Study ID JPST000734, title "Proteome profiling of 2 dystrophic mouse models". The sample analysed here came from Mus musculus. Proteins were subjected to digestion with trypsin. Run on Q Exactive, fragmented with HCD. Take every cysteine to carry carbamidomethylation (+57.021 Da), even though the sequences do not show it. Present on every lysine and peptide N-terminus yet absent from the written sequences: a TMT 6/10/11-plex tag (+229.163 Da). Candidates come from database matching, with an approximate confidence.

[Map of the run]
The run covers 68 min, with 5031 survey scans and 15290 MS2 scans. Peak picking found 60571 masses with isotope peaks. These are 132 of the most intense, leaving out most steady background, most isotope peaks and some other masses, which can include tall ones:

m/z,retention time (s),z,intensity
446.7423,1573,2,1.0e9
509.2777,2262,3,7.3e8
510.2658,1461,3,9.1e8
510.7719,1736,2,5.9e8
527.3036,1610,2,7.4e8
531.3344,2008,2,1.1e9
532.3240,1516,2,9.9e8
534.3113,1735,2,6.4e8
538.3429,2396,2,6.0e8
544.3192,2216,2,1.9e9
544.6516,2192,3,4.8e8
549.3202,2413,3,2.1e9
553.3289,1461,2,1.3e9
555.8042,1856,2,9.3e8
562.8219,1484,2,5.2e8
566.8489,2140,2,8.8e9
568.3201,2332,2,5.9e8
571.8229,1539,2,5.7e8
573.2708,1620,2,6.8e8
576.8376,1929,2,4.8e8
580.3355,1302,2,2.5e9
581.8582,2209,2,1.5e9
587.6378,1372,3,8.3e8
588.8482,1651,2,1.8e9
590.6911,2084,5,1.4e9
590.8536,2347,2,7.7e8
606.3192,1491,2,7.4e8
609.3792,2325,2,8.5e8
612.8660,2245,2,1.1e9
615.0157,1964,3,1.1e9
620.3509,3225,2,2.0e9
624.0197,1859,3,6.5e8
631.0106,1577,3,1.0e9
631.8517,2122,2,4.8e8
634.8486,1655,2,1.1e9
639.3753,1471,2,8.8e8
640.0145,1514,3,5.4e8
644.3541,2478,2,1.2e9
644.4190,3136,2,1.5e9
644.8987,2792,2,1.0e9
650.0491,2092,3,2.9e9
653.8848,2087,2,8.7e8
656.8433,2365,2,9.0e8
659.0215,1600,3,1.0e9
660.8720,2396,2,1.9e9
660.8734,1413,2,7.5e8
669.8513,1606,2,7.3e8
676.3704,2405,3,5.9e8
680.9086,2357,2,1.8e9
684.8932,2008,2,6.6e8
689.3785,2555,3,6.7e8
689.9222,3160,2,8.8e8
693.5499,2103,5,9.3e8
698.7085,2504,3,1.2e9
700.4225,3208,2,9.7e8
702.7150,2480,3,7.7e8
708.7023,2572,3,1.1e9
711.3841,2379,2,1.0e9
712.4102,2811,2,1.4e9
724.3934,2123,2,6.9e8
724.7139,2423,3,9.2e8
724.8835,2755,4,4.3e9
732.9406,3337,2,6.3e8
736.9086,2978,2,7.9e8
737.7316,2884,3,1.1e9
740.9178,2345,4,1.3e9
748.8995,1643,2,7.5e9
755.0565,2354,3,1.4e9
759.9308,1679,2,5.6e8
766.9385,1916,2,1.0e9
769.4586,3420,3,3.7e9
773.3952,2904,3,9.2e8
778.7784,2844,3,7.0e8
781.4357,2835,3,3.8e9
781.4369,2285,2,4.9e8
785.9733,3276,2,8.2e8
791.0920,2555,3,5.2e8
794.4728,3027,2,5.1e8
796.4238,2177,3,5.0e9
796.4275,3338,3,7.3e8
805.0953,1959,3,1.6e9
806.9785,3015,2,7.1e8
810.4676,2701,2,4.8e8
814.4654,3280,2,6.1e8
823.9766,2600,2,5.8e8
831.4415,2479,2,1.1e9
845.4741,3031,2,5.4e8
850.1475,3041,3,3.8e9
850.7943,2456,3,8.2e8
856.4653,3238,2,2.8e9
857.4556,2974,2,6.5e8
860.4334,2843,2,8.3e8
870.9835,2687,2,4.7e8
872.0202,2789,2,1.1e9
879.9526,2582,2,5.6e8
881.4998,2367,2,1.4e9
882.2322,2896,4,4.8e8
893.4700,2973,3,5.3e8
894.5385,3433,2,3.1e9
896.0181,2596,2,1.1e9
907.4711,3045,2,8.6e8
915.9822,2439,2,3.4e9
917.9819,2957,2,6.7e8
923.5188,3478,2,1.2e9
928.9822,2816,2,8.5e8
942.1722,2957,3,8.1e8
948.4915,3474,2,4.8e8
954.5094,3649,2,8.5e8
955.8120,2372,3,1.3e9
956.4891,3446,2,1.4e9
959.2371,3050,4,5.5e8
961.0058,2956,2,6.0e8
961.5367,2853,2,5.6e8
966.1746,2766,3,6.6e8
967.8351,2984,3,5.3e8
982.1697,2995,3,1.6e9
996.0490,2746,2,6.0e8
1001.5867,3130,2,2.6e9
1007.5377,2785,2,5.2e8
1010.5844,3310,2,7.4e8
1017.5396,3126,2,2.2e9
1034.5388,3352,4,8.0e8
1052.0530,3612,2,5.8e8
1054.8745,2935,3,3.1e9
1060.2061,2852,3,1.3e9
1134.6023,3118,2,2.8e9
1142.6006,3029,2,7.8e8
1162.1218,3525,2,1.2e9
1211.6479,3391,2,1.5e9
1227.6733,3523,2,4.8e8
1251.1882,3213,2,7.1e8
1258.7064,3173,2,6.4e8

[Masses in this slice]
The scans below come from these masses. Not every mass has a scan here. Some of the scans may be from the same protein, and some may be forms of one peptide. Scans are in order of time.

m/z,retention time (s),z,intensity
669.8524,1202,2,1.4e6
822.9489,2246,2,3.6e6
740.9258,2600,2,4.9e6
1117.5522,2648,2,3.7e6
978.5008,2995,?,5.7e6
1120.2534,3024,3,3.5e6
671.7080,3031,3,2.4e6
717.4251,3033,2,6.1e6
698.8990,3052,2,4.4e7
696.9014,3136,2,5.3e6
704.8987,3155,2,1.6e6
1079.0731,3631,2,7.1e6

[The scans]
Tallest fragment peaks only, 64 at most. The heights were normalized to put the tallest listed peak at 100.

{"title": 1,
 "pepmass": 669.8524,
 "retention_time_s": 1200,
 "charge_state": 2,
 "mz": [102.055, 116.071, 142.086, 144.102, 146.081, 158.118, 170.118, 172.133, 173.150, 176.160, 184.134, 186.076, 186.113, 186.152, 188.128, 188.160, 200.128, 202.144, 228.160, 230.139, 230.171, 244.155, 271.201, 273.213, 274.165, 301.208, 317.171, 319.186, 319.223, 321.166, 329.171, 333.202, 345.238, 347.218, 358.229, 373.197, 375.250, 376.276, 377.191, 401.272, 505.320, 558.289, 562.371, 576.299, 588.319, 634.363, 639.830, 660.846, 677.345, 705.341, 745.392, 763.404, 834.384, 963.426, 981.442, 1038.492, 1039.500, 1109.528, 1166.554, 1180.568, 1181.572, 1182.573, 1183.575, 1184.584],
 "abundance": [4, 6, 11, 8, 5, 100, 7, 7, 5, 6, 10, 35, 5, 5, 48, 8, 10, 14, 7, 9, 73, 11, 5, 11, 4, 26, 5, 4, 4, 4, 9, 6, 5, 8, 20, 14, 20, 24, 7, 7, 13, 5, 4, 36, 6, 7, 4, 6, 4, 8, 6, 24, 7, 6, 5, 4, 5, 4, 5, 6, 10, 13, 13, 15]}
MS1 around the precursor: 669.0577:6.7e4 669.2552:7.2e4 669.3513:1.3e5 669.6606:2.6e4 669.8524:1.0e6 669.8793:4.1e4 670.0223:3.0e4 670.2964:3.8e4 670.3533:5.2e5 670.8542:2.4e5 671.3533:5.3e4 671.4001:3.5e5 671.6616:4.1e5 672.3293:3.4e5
Explained peaks: 376.276 [y1], 505.320 [y2], 634.363 [y3], 763.404 [y4], 576.299 [b3], 705.341 [b4], 834.384 [b5], 963.426 [b6], 745.392 [y4-H2O], 373.197 [y4-H2O++], 558.289 [b3-H2O], 677.345 [a4], 660.846 [parent-H2O++], 102.055 [E immonium], 230.171 [cleaved tag]
Candidate: SQMEEEK 85%; QSMEEEK 5%
From: 1-phosphatidylinositol 4,5-bisphosphate phosphodiesterase beta-1 (Plcb1, Q9Z1B3)

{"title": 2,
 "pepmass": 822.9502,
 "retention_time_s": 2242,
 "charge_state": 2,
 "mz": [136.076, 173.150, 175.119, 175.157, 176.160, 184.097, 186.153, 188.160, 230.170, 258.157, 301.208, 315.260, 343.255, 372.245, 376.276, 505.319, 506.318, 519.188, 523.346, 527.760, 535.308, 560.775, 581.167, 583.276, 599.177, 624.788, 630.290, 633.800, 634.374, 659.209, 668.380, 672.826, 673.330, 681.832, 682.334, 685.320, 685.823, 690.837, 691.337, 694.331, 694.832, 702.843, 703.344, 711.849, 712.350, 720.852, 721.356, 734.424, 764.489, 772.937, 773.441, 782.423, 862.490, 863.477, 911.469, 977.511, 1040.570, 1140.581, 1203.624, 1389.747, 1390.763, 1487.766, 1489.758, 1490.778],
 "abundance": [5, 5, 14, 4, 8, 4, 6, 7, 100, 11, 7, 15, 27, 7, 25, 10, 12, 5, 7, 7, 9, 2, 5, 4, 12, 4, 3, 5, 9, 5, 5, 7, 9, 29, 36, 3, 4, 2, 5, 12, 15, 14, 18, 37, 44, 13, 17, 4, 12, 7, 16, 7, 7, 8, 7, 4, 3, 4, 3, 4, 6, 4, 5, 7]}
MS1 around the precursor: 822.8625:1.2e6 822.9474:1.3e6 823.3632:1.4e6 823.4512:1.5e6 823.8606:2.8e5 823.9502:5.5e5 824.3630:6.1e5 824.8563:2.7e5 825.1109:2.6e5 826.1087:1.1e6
Explained peaks: nothing assigned
Candidate: no peptide assigned

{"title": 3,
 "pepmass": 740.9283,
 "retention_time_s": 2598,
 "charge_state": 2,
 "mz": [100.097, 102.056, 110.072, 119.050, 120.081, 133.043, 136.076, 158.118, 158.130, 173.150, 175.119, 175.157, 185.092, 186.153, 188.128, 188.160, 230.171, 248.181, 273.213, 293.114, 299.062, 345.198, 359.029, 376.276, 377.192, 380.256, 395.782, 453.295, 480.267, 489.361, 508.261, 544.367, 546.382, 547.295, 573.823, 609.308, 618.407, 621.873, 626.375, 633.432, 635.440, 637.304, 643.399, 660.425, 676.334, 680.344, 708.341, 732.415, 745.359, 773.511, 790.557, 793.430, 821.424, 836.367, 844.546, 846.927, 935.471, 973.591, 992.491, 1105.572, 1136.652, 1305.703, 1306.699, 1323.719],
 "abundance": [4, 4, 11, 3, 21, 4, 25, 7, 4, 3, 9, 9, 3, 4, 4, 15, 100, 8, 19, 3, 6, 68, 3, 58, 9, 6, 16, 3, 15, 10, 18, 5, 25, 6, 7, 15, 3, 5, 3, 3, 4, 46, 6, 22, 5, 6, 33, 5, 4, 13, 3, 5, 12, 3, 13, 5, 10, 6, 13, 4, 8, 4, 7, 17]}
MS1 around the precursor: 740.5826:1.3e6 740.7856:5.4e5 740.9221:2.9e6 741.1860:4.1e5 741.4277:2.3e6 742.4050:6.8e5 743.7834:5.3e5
Explained peaks: 376.276 [y1], 489.361 [y2], 546.382 [y3], 660.425 [y4], 773.511 [y5], 844.546 [y6], 973.591 [y7], 1136.652 [y8], 345.198 [b1], 508.261 [b2], 637.304 [b3], 708.341 [b4], 821.424 [b5], 935.471 [b6], 992.491 [b7], 1105.572 [b8], 643.399 [y4-NH3], 480.267 [a2], 609.308 [a3], 680.344 [a4], 793.430 [a5], 732.415 [parent-NH3++], 293.114 [YE internal], 102.056 [E immonium], 136.076 [Y immonium], 230.171 [cleaved tag]
Candidate: DYEALNGLK 99%
From: Chitinase-like protein 3 (Chil3, O35744) (or a close relative)

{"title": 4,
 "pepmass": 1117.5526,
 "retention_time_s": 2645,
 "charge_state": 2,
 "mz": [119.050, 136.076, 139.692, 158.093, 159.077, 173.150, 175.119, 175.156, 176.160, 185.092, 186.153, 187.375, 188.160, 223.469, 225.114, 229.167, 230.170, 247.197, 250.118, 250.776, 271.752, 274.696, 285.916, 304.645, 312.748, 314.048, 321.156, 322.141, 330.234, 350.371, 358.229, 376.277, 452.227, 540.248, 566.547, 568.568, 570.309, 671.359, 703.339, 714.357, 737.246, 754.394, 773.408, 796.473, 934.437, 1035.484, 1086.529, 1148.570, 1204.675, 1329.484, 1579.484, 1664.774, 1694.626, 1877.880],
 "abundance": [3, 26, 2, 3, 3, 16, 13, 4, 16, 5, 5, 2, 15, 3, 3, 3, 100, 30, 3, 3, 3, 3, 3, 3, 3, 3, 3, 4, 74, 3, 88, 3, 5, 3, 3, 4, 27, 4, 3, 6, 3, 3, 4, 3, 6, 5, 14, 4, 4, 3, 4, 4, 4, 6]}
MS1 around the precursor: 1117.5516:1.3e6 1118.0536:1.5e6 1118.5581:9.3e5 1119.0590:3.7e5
Explained peaks: 175.119 [y1], 452.227 [y3], 714.357 [y5], 934.437 [y7], 1035.484 [y8], 1148.570 [y9], 703.339 [y12++], 1664.774 [y15], 358.229 [b1], 570.309 [b3], 671.359 [b4], 1086.529 [b9], 158.093 [y1-NH3], 321.156 [y2-NH3], 754.394 [b5-H2O], 330.234 [a1], 159.077 [TG internal], 322.141 [TGY internal], 540.248 [YYVN internal], 136.076 [Y immonium], 230.170 [cleaved tag]
Candidate: QPDTTGGAEITGYYVNYR 99%
From: Myomesin-1 (Myom1, Q62234)

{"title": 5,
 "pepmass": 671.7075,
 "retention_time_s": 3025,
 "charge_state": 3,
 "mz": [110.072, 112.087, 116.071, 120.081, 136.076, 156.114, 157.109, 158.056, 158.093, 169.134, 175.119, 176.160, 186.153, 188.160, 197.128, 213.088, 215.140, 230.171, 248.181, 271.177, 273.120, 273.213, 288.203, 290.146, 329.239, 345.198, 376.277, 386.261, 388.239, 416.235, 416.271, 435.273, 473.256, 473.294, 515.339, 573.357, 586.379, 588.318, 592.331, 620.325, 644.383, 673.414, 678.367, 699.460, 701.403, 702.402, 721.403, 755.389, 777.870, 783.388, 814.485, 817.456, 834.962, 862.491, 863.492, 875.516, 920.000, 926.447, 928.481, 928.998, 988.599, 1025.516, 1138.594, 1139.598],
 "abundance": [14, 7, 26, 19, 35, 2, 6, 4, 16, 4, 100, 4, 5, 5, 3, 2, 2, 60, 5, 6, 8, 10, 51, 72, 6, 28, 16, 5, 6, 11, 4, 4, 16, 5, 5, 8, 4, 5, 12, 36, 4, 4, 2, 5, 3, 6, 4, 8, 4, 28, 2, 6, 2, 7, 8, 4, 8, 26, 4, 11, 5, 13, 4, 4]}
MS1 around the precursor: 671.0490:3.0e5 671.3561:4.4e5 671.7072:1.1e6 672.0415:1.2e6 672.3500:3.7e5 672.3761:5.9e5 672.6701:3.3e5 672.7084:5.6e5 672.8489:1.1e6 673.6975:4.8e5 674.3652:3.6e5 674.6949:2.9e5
Explained peaks: 175.119 [y1], 290.146 [y2], 875.516 [y5], 988.599 [y6], 834.962 [y12++], 345.198 [b1], 416.235 [b2], 473.256 [b3], 620.325 [b4], 783.388 [b5], 926.447 [b6], 1025.516 [b7], 1138.594 [b8], 862.491 [b11++], 920.000 [b12++], 157.109 [y1-H2O], 158.093 [y1-NH3], 273.120 [y2-NH3], 388.239 [a2], 592.331 [a4], 755.389 [a5], 473.294 [KD internal], 586.379 [LKD internal], 588.318 [KDD internal], 699.460 [ILKD internal], 701.403 [LKDD internal], 112.087 [R-NH3 immonium], 120.081 [F immonium], 136.076 [Y immonium], 230.171 [cleaved tag], 1139.598 [b8 13C]
Candidate: DAGFYE(me)VILKDDR 90%
From: Myomesin-1 (Myom1, Q62234)

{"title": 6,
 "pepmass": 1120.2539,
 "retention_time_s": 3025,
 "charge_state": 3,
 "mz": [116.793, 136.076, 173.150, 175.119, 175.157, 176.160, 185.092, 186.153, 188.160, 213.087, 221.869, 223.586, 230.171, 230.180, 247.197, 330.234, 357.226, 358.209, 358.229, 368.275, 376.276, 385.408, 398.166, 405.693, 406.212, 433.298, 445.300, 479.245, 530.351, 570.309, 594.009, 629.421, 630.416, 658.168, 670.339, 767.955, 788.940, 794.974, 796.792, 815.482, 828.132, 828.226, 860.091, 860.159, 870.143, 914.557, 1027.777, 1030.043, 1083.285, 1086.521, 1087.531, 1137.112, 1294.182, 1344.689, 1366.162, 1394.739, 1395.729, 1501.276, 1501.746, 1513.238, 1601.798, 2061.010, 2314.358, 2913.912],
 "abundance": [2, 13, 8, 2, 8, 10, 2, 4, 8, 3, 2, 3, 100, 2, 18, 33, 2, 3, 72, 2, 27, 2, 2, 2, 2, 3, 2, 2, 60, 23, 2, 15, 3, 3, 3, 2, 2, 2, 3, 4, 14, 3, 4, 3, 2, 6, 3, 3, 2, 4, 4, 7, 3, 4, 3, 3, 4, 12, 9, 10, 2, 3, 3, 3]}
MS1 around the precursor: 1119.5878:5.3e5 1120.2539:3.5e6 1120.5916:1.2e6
Relative to scan 4, this peptide measures about 1124.65 Da heavier. Recurring here: that scan's b1, b3 and b9.
Explained peaks: 376.276 [y1], 433.298 [y2], 530.351 [y3], 629.421 [y4], 815.482 [y6], 914.557 [y7], 788.940 [y12++], 1030.043 [y16++], 1137.112 [y18++], 1294.182 [y22++], 1344.689 [y23++], 1501.276 [y26++], 358.229 [b1], 570.309 [b3], 1086.521 [b9], 330.234 [a1], 185.092 [PD-CO internal], 213.087 [PD internal], 136.076 [Y immonium], 230.171 [cleaved tag], 1087.531 [b9 13C]
Candidate: QPDTTGGAEITGYYVN(deam)YREVVGEVPGK 70%; QPDTTGGAEITGYYVNYREVVGEVPGK selected as M+1 5%; anything else 25%
From: Myomesin-1 (Myom1, Q62234), if the peptide is right

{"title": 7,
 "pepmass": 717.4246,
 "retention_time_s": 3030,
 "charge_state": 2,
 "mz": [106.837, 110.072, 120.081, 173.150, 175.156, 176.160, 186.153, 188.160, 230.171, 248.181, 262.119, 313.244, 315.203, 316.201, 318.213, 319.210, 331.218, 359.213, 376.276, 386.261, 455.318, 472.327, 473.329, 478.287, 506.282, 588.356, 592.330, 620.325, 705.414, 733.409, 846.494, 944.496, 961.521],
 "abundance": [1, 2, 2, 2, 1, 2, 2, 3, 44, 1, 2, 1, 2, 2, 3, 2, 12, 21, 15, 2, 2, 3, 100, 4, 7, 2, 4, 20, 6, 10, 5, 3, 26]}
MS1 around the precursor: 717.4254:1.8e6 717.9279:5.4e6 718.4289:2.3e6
Explained peaks: 376.276 [y1], 473.329 [y2], 588.356 [y3], 359.213 [b1], 506.282 [b2], 620.325 [b3], 733.409 [b4], 846.494 [b5], 961.521 [b6], 455.318 [y2-H2O], 944.496 [b6-NH3], 331.218 [a1], 478.287 [a2], 592.330 [a3], 705.414 [a4], 262.119 [FN internal], 120.081 [F immonium], 230.171 [cleaved tag]
Candidate: EFNLLDPK 85%; EFNLIDPK 15%
From: MOB kinase activator 2 (Mob2, Q8VI63) (or a close relative)

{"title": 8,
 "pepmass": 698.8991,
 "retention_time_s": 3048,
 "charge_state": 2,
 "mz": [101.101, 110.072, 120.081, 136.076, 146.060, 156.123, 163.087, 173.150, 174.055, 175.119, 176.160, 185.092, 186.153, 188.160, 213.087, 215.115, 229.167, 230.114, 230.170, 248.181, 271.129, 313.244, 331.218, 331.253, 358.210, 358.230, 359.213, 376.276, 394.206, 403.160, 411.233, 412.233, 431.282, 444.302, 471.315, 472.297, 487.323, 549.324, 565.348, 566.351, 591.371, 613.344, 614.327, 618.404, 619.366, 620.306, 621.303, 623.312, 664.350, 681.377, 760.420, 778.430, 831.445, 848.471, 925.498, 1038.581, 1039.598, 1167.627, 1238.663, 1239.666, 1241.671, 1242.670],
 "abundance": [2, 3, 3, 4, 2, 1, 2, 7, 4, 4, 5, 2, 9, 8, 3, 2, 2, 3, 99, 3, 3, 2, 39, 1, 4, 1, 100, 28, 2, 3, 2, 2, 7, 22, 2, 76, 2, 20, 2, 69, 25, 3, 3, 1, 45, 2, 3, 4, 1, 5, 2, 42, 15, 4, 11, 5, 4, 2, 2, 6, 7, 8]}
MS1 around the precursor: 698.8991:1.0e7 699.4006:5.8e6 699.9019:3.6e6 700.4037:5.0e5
Explained peaks: 376.276 [y1], 566.351 [y2], 681.377 [y3], 778.430 [y4], 925.498 [y5], 1038.581 [y6], 359.213 [b1], 472.297 [b2], 619.366 [b3], 831.445 [b5], 549.324 [y2-NH3], 664.350 [y3-NH3], 760.420 [y4-H2O], 331.218 [a1], 444.302 [a2], 591.371 [a3], 185.092 [PD-CO internal], 213.087 [PD internal], 358.210 [LFP internal], 403.160 [PDW(kyn) internal], 120.081 [F immonium], 230.170 [cleaved tag]
Candidate: ELFPDW(kyn)K 90%
From: Electron transfer flavoprotein-ubiquinone oxidoreductase, mitochondrial (Etfdh, Q921G7)

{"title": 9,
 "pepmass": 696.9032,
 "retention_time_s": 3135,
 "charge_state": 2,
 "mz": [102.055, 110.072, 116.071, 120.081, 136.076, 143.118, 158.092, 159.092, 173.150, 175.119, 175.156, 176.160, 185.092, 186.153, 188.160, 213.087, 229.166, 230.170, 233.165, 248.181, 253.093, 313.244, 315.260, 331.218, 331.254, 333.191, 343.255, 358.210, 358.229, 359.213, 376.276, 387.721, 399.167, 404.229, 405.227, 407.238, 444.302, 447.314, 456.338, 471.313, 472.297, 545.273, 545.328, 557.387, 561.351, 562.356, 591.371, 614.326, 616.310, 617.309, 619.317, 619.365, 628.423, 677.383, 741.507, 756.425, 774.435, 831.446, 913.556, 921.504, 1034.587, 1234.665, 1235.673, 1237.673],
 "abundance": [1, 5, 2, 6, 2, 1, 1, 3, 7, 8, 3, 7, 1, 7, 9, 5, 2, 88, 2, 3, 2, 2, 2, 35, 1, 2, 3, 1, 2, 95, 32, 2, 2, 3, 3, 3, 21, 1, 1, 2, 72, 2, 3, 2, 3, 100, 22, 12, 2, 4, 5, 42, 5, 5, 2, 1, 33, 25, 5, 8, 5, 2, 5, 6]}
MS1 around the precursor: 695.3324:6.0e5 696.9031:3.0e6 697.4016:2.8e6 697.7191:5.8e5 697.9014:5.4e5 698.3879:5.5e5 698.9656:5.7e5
Compared with scan 8, this peptide measures about 3.99 Da lighter. Recurring here: that scan's b1, b2, b3, b5 and y1. Moved by the same mass: that scan's y2 to 562.356, y3 to 677.383, y4 to 774.435, y5 to 921.504, y6 to 1034.587.
Explained peaks: 376.276 [y1], 562.356 [y2], 677.383 [y3], 774.435 [y4], 387.721 [y4++], 921.504 [y5], 1034.587 [y6], 359.213 [b1], 472.297 [b2], 619.365 [b3], 831.446 [b5], 545.328 [y2-NH3], 756.425 [y4-H2O], 331.218 [a1], 444.302 [a2], 591.371 [a3], 185.092 [PD-CO internal], 213.087 [PD internal], 358.210 [LFP internal], 399.167 [PDW internal], 102.055 [E immonium], 120.081 [F immonium], 159.092 [W immonium], 230.170 [cleaved tag]
Candidate: ELFPDWK 99%
From: Electron transfer flavoprotein-ubiquinone oxidoreductase, mitochondrial (Etfdh, Q921G7)

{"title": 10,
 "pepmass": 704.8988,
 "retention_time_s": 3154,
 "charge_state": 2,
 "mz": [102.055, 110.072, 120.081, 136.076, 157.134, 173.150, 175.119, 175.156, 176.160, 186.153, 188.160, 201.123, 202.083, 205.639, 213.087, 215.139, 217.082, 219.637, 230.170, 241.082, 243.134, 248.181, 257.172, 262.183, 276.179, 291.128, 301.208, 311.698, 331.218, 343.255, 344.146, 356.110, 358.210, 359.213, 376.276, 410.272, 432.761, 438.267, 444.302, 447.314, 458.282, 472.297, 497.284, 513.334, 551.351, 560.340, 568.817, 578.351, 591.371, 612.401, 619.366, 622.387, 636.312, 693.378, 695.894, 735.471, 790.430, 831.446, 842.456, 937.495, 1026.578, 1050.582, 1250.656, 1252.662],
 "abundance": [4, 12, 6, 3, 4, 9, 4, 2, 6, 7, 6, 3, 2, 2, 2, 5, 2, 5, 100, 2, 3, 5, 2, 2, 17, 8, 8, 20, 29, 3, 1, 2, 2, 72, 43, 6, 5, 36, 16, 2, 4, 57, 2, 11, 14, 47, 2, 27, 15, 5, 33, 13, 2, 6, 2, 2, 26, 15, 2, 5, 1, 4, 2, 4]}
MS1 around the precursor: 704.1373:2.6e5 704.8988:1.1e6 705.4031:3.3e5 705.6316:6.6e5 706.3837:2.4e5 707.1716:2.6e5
Against scan 9, the neutral mass is about 15.99 Da heavier. Recurring here: that scan's b1, b2, b3, b5 and y1. Shifted by that mass: that scan's y2 to 578.351, y3 to 693.378, y4 to 790.430, y5 to 937.495, y6 to 1050.582.
Explained peaks: 376.276 [y1], 578.351 [y2], 693.378 [y3], 790.430 [y4], 937.495 [y5], 1050.582 [y6], 359.213 [b1], 472.297 [b2], 619.366 [b3], 831.446 [b5], 560.340 [y2-H2O], 331.218 [a1], 444.302 [a2], 591.371 [a3], 695.894 [parent-H2O++], 213.087 [PD internal], 102.055 [E immonium], 120.081 [F immonium], 230.170 [cleaved tag]
Candidate: ELFPDW(ox)K 90%
From: Electron transfer flavoprotein-ubiquinone oxidoreductase, mitochondrial (Etfdh, Q921G7)

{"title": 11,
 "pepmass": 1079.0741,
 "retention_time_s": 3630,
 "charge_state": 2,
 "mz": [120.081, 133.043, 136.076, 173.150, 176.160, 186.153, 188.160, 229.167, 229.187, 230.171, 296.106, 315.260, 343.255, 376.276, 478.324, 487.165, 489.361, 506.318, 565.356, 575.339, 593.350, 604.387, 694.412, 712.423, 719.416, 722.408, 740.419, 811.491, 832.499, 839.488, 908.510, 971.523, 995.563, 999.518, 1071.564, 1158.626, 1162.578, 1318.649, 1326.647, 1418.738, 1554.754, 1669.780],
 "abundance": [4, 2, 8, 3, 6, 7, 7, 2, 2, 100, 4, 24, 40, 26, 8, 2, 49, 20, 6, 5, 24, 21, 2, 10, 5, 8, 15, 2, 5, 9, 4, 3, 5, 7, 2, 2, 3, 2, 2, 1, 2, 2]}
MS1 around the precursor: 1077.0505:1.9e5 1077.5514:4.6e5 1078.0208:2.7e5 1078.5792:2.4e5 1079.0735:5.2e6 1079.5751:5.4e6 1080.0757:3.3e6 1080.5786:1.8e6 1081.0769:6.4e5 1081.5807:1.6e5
Explained peaks: 376.276 [y1], 489.361 [y2], 604.387 [y3], 719.416 [y4], 832.499 [y5], 995.563 [y6], 1158.626 [y7], 1318.649 [y8], 343.255 [b1], 506.318 [b2], 593.350 [b3], 740.419 [b4], 839.488 [b5], 999.518 [b6], 1162.578 [b7], 575.339 [b3-H2O], 722.408 [b4-H2O], 315.260 [a1], 478.324 [a2], 565.356 [a3], 712.423 [a4], 811.491 [a5], 971.523 [a6], 487.165 [CYY internal], 120.081 [F immonium], 133.043 [C(cam) immonium], 136.076 [Y immonium], 230.171 [cleaved tag]
Candidate: LYSFVCYYLDDLK 99%
From: Myomesin-1 (Myom1, Q62234)

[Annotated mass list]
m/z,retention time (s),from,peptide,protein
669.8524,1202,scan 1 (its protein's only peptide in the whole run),SQMEEEK,Plcb1 (rests on one peptide)
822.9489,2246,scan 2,unknown,-
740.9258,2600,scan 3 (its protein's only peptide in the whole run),DYEALNGLK,Chil3 (or a close relative) (rests on one peptide)
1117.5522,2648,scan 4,QPDTTGGAEITGYYVNYR,Myom1
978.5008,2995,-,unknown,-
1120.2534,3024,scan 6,QPDTTGGAEITGYYVN(deam)YREVVGEVPGK (uncertain),"Myom1, if the peptide is right"
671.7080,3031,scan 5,DAGFYE(me)VILKDDR,Myom1
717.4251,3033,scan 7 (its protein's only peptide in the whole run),EFNLLDPK,Mob2 (or a close relative) (rests on one peptide)
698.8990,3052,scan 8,ELFPDW(kyn)K,Etfdh
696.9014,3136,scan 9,ELFPDWK,Etfdh
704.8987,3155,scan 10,ELFPDW(ox)K,Etfdh
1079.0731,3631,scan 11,LYSFVCYYLDDLK,Myom1

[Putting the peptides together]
- Scans 4, 5 and 11: 3 peptides of Myomesin-1 (Myom1, Q62234). These scans cover residues 938-955, 1404-1416 and 1459-1471 of its 1667 residues. Scan 6 may belong here too.